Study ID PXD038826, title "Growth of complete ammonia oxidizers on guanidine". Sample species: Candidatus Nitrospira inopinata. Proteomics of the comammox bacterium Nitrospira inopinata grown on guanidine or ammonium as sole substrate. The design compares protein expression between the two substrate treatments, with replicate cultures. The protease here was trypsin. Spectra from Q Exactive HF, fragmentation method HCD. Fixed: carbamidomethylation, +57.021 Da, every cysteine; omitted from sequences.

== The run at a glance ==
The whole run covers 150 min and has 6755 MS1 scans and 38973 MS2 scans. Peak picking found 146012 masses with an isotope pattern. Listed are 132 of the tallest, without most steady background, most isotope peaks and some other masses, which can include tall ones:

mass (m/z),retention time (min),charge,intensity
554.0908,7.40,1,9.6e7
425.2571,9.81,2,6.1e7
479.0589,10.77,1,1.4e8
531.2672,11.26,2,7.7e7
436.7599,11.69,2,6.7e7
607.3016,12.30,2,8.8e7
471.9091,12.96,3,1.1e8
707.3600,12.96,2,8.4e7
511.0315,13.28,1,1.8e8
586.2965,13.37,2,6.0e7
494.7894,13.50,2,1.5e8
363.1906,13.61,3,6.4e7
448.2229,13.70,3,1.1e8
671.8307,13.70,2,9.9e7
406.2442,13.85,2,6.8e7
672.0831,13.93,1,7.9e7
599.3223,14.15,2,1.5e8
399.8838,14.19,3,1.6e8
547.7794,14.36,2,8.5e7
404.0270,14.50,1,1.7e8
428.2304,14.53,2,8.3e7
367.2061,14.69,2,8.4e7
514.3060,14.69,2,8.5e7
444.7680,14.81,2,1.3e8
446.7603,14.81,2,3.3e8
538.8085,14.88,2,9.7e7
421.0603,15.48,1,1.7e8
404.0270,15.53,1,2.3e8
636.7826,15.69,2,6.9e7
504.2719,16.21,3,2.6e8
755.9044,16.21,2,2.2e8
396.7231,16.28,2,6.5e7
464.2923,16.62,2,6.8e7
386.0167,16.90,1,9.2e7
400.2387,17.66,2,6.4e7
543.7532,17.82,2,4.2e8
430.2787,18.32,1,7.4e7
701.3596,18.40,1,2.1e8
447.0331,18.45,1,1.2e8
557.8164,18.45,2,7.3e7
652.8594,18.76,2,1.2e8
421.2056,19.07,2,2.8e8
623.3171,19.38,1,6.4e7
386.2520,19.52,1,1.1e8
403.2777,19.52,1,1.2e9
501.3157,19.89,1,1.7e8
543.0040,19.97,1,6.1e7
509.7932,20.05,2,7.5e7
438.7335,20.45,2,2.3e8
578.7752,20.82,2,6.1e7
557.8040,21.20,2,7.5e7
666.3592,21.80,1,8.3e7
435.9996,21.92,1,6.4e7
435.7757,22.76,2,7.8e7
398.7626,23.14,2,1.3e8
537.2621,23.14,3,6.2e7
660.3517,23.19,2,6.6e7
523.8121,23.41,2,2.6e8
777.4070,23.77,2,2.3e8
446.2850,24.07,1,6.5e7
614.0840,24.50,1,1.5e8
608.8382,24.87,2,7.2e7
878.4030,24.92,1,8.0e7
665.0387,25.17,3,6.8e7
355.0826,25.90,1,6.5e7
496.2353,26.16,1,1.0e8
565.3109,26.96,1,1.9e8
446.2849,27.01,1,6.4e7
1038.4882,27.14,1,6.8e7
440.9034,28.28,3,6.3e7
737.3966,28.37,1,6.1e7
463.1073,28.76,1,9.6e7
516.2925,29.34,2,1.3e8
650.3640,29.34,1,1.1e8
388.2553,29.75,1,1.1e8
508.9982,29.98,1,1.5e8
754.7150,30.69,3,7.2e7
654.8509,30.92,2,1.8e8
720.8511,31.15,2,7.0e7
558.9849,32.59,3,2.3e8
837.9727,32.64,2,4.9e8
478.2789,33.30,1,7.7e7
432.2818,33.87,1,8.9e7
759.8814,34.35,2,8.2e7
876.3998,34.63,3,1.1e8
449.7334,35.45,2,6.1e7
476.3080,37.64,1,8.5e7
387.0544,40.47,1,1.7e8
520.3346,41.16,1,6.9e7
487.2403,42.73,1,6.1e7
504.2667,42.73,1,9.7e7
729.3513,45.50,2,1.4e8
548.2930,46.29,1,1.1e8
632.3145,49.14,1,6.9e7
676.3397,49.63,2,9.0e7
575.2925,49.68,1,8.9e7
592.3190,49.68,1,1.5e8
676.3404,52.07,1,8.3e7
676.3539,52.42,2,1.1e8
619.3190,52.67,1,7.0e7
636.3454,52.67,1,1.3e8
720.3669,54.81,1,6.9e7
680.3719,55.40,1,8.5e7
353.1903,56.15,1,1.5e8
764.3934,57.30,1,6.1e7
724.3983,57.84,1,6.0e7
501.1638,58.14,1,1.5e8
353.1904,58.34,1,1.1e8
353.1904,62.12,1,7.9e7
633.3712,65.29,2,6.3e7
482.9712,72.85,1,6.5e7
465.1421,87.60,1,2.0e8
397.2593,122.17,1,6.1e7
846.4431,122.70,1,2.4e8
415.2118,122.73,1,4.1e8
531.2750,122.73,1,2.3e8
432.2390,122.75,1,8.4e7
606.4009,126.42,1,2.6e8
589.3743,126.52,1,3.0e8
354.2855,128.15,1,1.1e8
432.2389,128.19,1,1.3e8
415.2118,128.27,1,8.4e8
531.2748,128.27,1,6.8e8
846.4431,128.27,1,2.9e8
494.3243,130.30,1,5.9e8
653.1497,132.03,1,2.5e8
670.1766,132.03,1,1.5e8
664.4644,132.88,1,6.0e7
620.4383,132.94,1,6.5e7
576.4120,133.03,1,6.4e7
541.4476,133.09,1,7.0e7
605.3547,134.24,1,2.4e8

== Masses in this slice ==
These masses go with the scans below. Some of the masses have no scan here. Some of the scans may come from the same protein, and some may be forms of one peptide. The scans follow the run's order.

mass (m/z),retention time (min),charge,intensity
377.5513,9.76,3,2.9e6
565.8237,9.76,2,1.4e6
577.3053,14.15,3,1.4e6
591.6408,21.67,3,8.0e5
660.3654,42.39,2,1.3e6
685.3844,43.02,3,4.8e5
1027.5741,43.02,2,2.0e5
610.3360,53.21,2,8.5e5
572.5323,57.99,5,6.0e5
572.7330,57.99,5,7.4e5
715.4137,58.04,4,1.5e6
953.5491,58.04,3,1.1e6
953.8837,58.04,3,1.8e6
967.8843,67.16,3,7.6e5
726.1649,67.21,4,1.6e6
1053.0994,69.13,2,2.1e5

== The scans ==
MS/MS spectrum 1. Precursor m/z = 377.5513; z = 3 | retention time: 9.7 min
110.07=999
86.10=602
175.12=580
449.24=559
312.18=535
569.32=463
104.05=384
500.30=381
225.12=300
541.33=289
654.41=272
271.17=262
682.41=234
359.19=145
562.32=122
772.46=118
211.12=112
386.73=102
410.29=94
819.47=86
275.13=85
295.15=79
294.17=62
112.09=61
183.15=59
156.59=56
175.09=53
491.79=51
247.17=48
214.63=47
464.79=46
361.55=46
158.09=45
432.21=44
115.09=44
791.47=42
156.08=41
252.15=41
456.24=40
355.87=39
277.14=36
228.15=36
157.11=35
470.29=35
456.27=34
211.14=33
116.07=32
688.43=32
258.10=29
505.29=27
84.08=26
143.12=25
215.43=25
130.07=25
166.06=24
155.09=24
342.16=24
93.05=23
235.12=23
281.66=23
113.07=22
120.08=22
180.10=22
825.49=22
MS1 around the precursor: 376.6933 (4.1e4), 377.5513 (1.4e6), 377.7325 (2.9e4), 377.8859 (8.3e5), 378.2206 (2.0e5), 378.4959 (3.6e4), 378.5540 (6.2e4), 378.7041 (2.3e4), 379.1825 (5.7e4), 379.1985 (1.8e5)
Candidates, best first:
1. MARPIIHHR: 0.99
Annotated peaks: immonium L/I at 86.10 | immonium M at 104.05 | immonium H at 110.07 | immonium R-NH3 at 112.09 | y2++ at 156.59 | y1-H2O at 157.11 | y1-NH3 at 158.09 | a2 at 175.09 | y1 at 175.12 | b3++ at 180.10 | int. PI-CO at 183.15 | int. PI at 211.14 | y3++ at 225.12 | int. AR at 228.15 | int. HH at 275.13 | y4++ at 281.66 | y2-H2O at 294.17 | y2-NH3 at 295.15 | y2 at 312.18 | b3-NH3 at 342.16 | b3 at 359.19 | y6++ at 386.73 | y3-NH3 at 432.21 | y3 at 449.24 | b4 at 456.24 | y7-NH3++ at 456.27 | y7++ at 464.79 | y8-NH3++ at 491.79 | y8++ at 500.30 | a5 at 541.33 | y4 at 562.32 | b5 at 569.32 | a6 at 654.41 | b6 at 682.41 | y6 at 772.46 | a7 at 791.47 | b7 at 819.47

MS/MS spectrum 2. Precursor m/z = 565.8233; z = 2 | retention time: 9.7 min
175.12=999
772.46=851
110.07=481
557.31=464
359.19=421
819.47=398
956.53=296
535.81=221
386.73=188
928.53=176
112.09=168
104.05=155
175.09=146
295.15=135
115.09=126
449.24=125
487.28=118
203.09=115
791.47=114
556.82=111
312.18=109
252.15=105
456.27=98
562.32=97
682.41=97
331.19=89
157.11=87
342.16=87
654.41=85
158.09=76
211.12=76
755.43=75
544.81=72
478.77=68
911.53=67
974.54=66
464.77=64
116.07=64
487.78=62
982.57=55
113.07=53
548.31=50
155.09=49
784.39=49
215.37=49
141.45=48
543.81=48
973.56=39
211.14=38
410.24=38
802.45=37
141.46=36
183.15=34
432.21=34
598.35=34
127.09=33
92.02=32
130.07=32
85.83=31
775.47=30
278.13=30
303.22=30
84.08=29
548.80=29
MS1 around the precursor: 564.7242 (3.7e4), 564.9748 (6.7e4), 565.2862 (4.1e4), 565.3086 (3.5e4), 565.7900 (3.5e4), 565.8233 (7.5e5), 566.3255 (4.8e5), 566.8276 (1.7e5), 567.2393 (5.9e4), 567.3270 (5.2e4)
The same neutral mass as scan 1, at another charge and at about the same time. The peaks in common include scan 1's b6, b7, y1, y2, y3, y4, y6 and y6++.
Candidates, best first:
1. MARPIIHHR: 0.99
Annotated peaks: immonium M at 104.05 | immonium H at 110.07 | immonium R-NH3 at 112.09 | y1-H2O at 157.11 | y1-NH3 at 158.09 | a2 at 175.09 | y1 at 175.12 | int. PI-CO at 183.15 | b2 at 203.09 | int. PI at 211.14 | y2-NH3 at 295.15 | y2 at 312.18 | a3 at 331.19 | b3-NH3 at 342.16 | b3 at 359.19 | y6++ at 386.73 | b7++ at 410.24 | y3-NH3 at 432.21 | y3 at 449.24 | y7-NH3++ at 456.27 | b8++ at 478.77 | prec-H2O++ at 556.82 | prec-NH3++ at 557.31 | y4 at 562.32 | int. PIIHH at 598.35 | a6 at 654.41 | b6 at 682.41 | y6-NH3 at 755.43 | y6 at 772.46 | a7 at 791.47 | b7-NH3 at 802.45 | b7 at 819.47 | y7-NH3 at 911.53 | a8 at 928.53 | b8 at 956.53 | y8-NH3 at 982.57

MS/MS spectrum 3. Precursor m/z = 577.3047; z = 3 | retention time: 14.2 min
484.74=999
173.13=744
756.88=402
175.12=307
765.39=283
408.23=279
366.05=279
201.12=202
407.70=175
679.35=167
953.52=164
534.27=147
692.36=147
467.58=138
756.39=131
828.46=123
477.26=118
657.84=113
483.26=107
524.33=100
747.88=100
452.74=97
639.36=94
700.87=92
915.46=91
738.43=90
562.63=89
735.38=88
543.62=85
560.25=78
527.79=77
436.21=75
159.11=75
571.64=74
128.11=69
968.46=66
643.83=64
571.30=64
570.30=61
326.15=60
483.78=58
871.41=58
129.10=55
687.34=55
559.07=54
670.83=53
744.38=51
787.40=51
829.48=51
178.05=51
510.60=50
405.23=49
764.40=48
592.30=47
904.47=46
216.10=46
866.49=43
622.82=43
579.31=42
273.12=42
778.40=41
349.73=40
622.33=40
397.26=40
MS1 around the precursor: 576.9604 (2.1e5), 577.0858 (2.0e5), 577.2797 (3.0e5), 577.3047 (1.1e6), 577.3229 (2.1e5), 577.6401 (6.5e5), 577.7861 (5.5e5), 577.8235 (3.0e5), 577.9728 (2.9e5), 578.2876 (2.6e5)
Candidates, best first:
1. TVESLNRDNAGLRER: 0.90
Annotated peaks: a2 at 173.13 | y1 at 175.12 | b2 at 201.12 | y7++ at 408.23 | y12+++ at 467.58 | y13+++ at 510.60 | y14+++ at 543.62 | prec-H2O+++ at 571.30 | prec-H2O+++ isotope at 571.64 | y10-NH3++ at 592.30 | y12-NH3++ at 692.36 | y12++ at 700.87 | y13-H2O++ at 756.39 | y13-NH3++ at 756.88 | y13++ at 765.39 | b14++ at 778.40 | b8 at 915.46

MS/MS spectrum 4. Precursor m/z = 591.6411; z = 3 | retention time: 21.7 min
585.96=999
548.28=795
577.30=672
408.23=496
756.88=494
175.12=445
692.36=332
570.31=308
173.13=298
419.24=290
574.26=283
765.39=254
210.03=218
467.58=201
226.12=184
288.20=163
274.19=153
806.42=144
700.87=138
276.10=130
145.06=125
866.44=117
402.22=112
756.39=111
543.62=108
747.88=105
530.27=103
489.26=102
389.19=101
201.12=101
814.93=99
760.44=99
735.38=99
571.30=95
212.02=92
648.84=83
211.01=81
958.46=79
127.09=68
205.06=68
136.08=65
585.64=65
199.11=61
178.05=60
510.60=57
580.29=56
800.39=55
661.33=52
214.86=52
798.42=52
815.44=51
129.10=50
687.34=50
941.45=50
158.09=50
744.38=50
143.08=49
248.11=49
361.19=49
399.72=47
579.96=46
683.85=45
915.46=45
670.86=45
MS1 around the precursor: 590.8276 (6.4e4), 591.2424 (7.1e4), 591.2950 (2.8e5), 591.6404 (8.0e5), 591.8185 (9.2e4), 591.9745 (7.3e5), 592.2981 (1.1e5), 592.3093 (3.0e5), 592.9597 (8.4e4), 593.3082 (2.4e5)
Candidates, best first:
1. [Carbamyl]-TVESLNRDNAGLRER: 0.40
Annotated peaks: b1 at 145.06 | y1-NH3 at 158.09 | int. SL-CO at 173.13 | y1 at 175.12 | int. SL at 201.12 | b2-H2O at 226.12 | y7-NH3++ at 399.72 | y7++ at 408.23 | y12+++ at 467.58 | y13+++ at 510.60 | y14+++ at 543.62 | prec-H2O+++ at 585.64 | prec-NH3+++ at 585.96 | y11-NH3++ at 648.84 | y12-NH3++ at 692.36 | y12++ at 700.87 | b13++ at 735.38 | y13-H2O++ at 756.39 | y13-NH3++ at 756.88 | y13++ at 765.39 | y7-NH3 at 798.42 | y14-NH3++ at 806.42 | y14++ at 814.93 | b8 at 958.46

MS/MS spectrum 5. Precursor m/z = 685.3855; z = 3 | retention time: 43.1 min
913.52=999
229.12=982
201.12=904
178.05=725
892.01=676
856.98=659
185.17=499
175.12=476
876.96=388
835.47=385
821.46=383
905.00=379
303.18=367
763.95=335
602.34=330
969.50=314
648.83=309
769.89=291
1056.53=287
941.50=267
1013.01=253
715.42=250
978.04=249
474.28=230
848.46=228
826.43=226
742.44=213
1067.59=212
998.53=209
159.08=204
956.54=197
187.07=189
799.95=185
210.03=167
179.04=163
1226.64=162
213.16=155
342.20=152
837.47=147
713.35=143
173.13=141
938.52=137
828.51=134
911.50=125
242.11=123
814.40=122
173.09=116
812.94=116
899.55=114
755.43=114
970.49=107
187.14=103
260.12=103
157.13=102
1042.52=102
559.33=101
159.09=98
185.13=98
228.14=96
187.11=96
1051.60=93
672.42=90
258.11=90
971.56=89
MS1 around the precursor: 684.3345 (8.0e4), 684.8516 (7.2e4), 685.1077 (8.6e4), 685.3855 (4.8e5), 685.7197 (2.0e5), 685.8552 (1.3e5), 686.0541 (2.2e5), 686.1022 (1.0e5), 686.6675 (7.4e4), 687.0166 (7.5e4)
Candidates, best first:
1. VELADTQRELALLQK[Carbamyl]QR: 0.90
Annotated peaks: int. LA-CO at 157.13 | int. AD-CO at 159.08 | y1 at 175.12 | int. LA at 185.13 | int. AD at 187.07 | a2 at 201.12 | b2 at 229.12 | y2 at 303.18 | b3 at 342.20 | y3 at 474.28 | y4 at 602.34 | y5 at 715.42 | y12-NH3++ at 755.43 | y12++ at 763.95 | y13-NH3++ at 812.94 | y13++ at 821.46 | y6 at 828.51 | y14-NH3++ at 848.46 | y14++ at 856.98 | y7 at 899.55 | y15-NH3++ at 905.00 | y15++ at 913.52 | y16++ at 978.04 | b9 at 1042.52 | b11 at 1226.64

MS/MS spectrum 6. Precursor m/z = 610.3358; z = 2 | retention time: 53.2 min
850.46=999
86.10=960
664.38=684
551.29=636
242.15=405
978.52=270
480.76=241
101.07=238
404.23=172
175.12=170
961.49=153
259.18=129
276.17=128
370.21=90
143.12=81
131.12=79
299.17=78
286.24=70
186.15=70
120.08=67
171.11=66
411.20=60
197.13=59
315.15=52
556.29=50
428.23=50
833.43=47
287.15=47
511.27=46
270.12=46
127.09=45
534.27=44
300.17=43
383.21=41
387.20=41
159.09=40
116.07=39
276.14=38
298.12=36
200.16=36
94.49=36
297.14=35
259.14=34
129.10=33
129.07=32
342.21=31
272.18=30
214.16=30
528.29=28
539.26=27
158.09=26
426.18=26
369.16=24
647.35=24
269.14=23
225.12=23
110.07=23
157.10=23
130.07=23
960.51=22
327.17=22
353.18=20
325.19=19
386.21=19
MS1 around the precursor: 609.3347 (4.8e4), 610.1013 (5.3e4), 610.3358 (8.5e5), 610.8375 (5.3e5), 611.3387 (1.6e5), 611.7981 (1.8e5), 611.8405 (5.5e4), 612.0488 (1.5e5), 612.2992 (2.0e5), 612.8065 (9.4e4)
Candidates, best first:
1. AGLQWLFQTR: 0.99
Annotated peaks: immonium L/I at 86.10 | a2 at 101.07 | immonium F at 120.08 | b2 at 129.07 | int. GL-CO at 143.12 | y1-NH3 at 158.09 | immonium W at 159.09 | int. GL at 171.11 | y1 at 175.12 | a3 at 214.16 | b3 at 242.15 | y2-NH3 at 259.14 | int. WL-CO at 272.18 | int. FQ at 276.14 | y2 at 276.17 | int. QW-CO at 287.15 | int. GLQ at 299.17 | int. WL at 300.17 | int. QW at 315.15 | a4 at 342.21 | b4-NH3 at 353.18 | b4 at 370.21 | y3-H2O at 386.21 | y3-NH3 at 387.20 | y3 at 404.23 | int. LQW at 428.23 | y7-H2O++ at 480.76 | a5 at 528.29 | y4-NH3 at 534.27 | b5-NH3 at 539.26 | y4 at 551.29 | b5 at 556.29 | y5-NH3 at 647.35 | y5 at 664.38 | y6-NH3 at 833.43 | y6 at 850.46 | y7-H2O at 960.51 | y7-NH3 at 961.49 | y7 at 978.52

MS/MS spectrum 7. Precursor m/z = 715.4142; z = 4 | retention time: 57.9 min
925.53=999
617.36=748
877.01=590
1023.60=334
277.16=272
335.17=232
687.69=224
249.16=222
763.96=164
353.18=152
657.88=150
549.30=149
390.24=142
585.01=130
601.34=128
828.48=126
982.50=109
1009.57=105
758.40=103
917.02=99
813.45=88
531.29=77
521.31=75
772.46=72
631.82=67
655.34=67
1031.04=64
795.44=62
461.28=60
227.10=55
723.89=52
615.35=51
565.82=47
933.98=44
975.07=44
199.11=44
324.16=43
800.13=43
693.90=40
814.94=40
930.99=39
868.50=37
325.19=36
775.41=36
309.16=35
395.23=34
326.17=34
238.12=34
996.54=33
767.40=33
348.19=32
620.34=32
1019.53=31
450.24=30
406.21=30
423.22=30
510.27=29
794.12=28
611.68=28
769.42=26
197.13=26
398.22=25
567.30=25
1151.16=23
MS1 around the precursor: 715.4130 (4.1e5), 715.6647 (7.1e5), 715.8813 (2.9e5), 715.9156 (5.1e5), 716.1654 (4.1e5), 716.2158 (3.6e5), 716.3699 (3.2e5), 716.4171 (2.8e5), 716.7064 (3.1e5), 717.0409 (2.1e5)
Candidates, best first:
1. YLLAPGPTPVPPEVLLAMARPIIHHR: 0.99
Annotated peaks: int. PV at 197.13 | int. PT at 199.11 | int. PE at 227.10 | a2 at 249.16 | b2 at 277.16 | int. PPE at 324.16 | int. PEV at 326.17 | int. PGPT at 353.18 | b3 at 390.24 | int. PTPV at 395.23 | int. VPPE at 423.22 | int. PGPTP at 450.24 | b4 at 461.28 | int. PGPTPV at 549.30 | y9++ at 565.82 | y15+++ at 585.01 | y10++ at 601.34 | b6 at 615.35 | y16+++ at 617.36 | y11++ at 657.88 | y13++ at 763.96 | y6 at 772.46 | b8-H2O at 795.44 | y22+++ at 800.13 | b8 at 813.45 | y14++ at 828.48 | y15-NH3++ at 868.50 | y15++ at 877.01 | y16-NH3++ at 917.02 | y16++ at 925.53 | y17++ at 975.07 | b10 at 1009.57 | y18++ at 1023.60 | y21++ at 1151.16

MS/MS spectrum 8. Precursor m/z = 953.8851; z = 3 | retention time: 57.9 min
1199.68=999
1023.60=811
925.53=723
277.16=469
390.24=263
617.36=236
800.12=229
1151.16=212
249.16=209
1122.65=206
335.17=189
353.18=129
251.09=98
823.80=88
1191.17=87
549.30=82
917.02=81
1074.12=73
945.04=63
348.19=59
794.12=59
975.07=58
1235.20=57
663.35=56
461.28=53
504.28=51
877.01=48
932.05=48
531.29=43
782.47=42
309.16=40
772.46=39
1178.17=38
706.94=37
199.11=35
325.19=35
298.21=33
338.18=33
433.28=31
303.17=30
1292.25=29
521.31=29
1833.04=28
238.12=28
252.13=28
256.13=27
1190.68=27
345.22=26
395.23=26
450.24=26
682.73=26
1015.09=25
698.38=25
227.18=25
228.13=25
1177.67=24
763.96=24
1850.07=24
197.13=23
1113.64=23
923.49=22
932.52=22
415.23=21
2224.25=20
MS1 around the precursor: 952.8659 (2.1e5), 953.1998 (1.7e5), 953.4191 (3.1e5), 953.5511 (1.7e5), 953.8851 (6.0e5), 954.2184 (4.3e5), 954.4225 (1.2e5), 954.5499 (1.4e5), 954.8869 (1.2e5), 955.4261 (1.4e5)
Candidates, best first:
1. YLLAPGPTPVPPEVLLAMARPIIHHR as its M+1 isotope: 0.90
Annotated peaks: int. PV at 197.13 | int. PT at 199.11 | int. LL at 227.18 | int. GPT-H2O at 238.12 | a2 at 249.16 | int. PGP at 252.13 | int. GPT at 256.13 | b2 at 277.16 | int. LLA at 298.21 | int. PGPT at 353.18 | b3 at 390.24 | int. PTPV at 395.23 | a4 at 433.28 | int. PGPTP at 450.24 | b4 at 461.28 | int. PGPTPV at 549.30 | y13++ at 763.96 | y6 at 772.46 | y23+++ at 823.80 | y15++ at 877.01 | y16-NH3++ at 917.02 | y16++ at 925.53 | y17++ at 975.07 | y18-NH3++ at 1015.09 | y18++ at 1023.60 | y19++ at 1074.12 | y20-H2O++ at 1113.64 | y20++ at 1122.65 | y21++ at 1151.16 | y22-H2O++ at 1190.68 | y22-NH3++ at 1191.17 | y22++ at 1199.68 | y23++ at 1235.20 | y16-NH3 at 1833.04 | y16 at 1850.07

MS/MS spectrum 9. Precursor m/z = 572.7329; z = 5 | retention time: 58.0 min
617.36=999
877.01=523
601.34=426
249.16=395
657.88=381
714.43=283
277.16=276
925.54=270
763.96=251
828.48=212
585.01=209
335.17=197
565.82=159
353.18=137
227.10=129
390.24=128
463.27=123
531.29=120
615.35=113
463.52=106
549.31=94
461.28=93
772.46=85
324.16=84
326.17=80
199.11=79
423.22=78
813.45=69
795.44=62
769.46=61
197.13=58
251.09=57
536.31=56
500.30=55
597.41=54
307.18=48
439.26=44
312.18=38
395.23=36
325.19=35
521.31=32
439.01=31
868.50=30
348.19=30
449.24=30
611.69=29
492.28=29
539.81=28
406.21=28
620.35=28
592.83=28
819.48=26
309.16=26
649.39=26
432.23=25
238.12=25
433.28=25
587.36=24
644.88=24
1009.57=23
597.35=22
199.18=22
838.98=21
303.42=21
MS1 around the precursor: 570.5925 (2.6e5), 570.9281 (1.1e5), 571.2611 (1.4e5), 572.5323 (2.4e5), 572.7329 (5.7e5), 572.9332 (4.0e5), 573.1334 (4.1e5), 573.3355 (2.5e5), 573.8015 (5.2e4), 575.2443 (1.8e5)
Candidates, best first:
1. YLLAPGPTPVPPEVLLAMARPIIHHR as its M+1 isotope: 0.99
Annotated peaks: int. PV at 197.13 | int. PT at 199.11 | int. PE at 227.10 | a2 at 249.16 | b2 at 277.16 | y2 at 312.18 | int. PPE at 324.16 | int. PEV at 326.17 | int. PGPT at 353.18 | b3 at 390.24 | int. PTPV at 395.23 | int. VPPE at 423.22 | a4 at 433.28 | int. PEVL at 439.26 | y3 at 449.24 | b4 at 461.28 | int. PTPVP at 492.28 | y8++ at 500.30 | int. PPEVL at 536.31 | int. PGPTPV at 549.31 | y9++ at 565.82 | y15+++ at 585.01 | a6 at 587.36 | y10-NH3++ at 592.83 | y10++ at 601.34 | b6 at 615.35 | y16+++ at 617.36 | y11++ at 657.88 | y12++ at 714.43 | y13++ at 763.96 | y6 at 772.46 | b8-H2O at 795.44 | b8 at 813.45 | y14-H2O++ at 819.48 | y14++ at 828.48 | y15-NH3++ at 868.50 | y15++ at 877.01 | y16++ at 925.54 | b10 at 1009.57

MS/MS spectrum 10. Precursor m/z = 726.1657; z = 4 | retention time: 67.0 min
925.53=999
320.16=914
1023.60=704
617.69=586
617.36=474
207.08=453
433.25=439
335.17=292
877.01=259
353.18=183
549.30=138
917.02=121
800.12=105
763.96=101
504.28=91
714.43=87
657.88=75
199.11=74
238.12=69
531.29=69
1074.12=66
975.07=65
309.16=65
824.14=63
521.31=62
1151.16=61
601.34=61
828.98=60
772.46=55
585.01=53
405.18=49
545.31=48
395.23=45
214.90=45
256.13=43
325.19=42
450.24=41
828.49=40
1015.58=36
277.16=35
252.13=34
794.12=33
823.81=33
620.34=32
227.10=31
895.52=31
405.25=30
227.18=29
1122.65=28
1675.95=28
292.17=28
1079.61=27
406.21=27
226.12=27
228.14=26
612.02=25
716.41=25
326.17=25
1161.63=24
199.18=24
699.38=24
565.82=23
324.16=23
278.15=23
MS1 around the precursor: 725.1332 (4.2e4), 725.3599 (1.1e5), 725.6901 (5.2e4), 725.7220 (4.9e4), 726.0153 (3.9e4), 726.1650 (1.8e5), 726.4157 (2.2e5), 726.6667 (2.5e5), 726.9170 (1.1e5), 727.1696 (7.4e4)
Against scan 7, this peptide measures about 43.01 Da heavier. Recurring here: that scan's y15++, y15+++, y16++, y16+++, y17++, y18++, y21++ and y22+++. Moved by the same mass: that scan's b2 to 320.16, b3 to 433.25, b4 to 504.28.
Candidates, best first:
1. [Carbamyl]-YLLAPGPTPVPPEVLLAMARPIIHHR: 0.85
Annotated peaks: int. PT at 199.11 | int. LL-CO at 199.18 | b1 at 207.08 | int. APG at 226.12 | int. PE at 227.10 | int. LL at 227.18 | int. GPT-H2O at 238.12 | int. PGP at 252.13 | int. GPT at 256.13 | a2 at 292.17 | b2 at 320.16 | int. PPE at 324.16 | int. PEV at 326.17 | int. PGPT at 353.18 | int. PTPV at 395.23 | a3 at 405.25 | b3 at 433.25 | int. PGPTP at 450.24 | b4 at 504.28 | int. PGPTPV at 549.30 | y9++ at 565.82 | y15+++ at 585.01 | b5 at 601.34 | y16+++ at 617.36 | y16+++ isotope at 617.69 | y11++ at 657.88 | y12++ at 714.43 | y13++ at 763.96 | y6 at 772.46 | y22+++ at 800.12 | y23+++ at 823.81 | y23+++ isotope at 824.14 | y14++ at 828.49 | y14++ isotope at 828.98 | y15++ at 877.01 | y16-NH3++ at 917.02 | y16++ at 925.53 | y17++ at 975.07 | y18++ at 1023.60 | y19++ at 1074.12 | y20++ at 1122.65 | y21++ at 1151.16

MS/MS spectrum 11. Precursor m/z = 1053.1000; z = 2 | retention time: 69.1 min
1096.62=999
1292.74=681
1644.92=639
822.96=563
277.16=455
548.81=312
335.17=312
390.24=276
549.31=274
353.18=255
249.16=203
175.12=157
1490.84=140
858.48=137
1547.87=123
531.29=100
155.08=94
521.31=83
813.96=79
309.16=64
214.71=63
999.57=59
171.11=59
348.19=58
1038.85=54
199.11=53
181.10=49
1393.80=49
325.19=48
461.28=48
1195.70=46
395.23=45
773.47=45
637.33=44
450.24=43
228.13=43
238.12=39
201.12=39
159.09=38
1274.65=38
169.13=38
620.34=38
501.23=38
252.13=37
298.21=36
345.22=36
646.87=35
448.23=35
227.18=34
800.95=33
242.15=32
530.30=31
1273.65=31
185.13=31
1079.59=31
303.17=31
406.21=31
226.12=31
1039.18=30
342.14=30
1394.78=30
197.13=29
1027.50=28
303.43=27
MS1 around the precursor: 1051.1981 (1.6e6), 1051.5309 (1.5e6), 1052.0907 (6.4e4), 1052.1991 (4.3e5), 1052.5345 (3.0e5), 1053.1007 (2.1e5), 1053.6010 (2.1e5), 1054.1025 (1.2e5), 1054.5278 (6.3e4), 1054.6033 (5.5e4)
Relative to scan 7, this peptide measures about 753.44 Da lighter. Shared peaks include that scan's b2, b3 and b4. Moved by the same mass, divided by the ion's charge: that scan's y16++ to 548.81 (y10++ here), y18++ to 646.87 (y12++ here).
Candidates, best first:
1. YLLAPGPTPVPPEVLLAMAR: 0.99
Annotated peaks: int. PG at 155.08 | int. PV-CO at 169.13 | int. PT-CO at 171.11 | y1 at 175.12 | int. PT-H2O at 181.10 | int. LA at 185.13 | int. PV at 197.13 | int. PT at 199.11 | int. APG at 226.12 | int. LL at 227.18 | a2 at 249.16 | int. PGP at 252.13 | b2 at 277.16 | int. LLA at 298.21 | int. PGPT at 353.18 | b3 at 390.24 | int. PTPV at 395.23 | y4 at 448.23 | int. PGPTP at 450.24 | b4 at 461.28 | y10++ at 548.81 | int. PGPTPV at 549.31 | y12++ at 646.87 | y7 at 773.47 | y16-H2O++ at 813.96 | y16++ at 822.96 | y17++ at 858.48 | y9 at 999.57 | y10-NH3 at 1079.59 | y10 at 1096.62 | y11 at 1195.70 | y12 at 1292.74 | y13 at 1393.80 | y14 at 1490.84 | y15 at 1547.87 | y16 at 1644.92

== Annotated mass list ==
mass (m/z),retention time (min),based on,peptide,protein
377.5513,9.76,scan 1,MARPIIHHR,"Soluble hydrogenase, small subunit (A0A0S4KWQ8)"
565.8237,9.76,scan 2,MARPIIHHR,"Soluble hydrogenase, small subunit (A0A0S4KWQ8)"
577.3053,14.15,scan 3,TVESLNRDNAGLRER,Putative Cell division protein DivIVA (A0A0S4KPI1)
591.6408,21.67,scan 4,[Carbamyl]-TVESLNRDNAGLRER (only a guess),"Putative Cell division protein DivIVA (A0A0S4KPI1), if the peptide is right"
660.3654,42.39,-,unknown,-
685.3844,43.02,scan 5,VELADTQRELALLQK[Carbamyl]QR,Putative Cell division protein DivIVA (A0A0S4KPI1)
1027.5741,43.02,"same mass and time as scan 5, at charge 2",VELADTQRELALLQK[Carbamyl]QR,Putative Cell division protein DivIVA (A0A0S4KPI1)
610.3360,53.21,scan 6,AGLQWLFQTR,"Soluble hydrogenase, small subunit (A0A0S4KWQ8)"
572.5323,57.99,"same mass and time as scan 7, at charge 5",YLLAPGPTPVPPEVLLAMARPIIHHR,"Soluble hydrogenase, small subunit (A0A0S4KWQ8)"
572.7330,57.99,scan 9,YLLAPGPTPVPPEVLLAMARPIIHHR as its M+1 isotope,"Soluble hydrogenase, small subunit (A0A0S4KWQ8)"
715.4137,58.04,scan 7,YLLAPGPTPVPPEVLLAMARPIIHHR,"Soluble hydrogenase, small subunit (A0A0S4KWQ8)"
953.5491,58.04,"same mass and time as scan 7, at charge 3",YLLAPGPTPVPPEVLLAMARPIIHHR,"Soluble hydrogenase, small subunit (A0A0S4KWQ8)"
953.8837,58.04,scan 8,YLLAPGPTPVPPEVLLAMARPIIHHR as its M+1 isotope,"Soluble hydrogenase, small subunit (A0A0S4KWQ8)"
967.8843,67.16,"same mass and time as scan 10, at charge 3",[Carbamyl]-YLLAPGPTPVPPEVLLAMARPIIHHR,"Soluble hydrogenase, small subunit (A0A0S4KWQ8)"
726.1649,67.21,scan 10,[Carbamyl]-YLLAPGPTPVPPEVLLAMARPIIHHR,"Soluble hydrogenase, small subunit (A0A0S4KWQ8)"
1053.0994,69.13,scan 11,YLLAPGPTPVPPEVLLAMAR,"Soluble hydrogenase, small subunit (A0A0S4KWQ8)"

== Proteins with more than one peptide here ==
- Scans 1, 2, 6, 7, 8, 9, 10 and 11: 4 peptides of Soluble hydrogenase, small subunit (NITINOP_2642, A0A0S4KWQ8, Candidatus Nitrospira). These scans cover residues 5-30 and 43-52 of its 380 residues.
- Scans 3 and 5: 2 peptides of Putative Cell division protein DivIVA (NITINOP_0285, A0A0S4KPI1, Candidatus Nitrospira). These scans cover residues 35-49 and 109-125 of its 170 residues. Scan 4 may belong here too.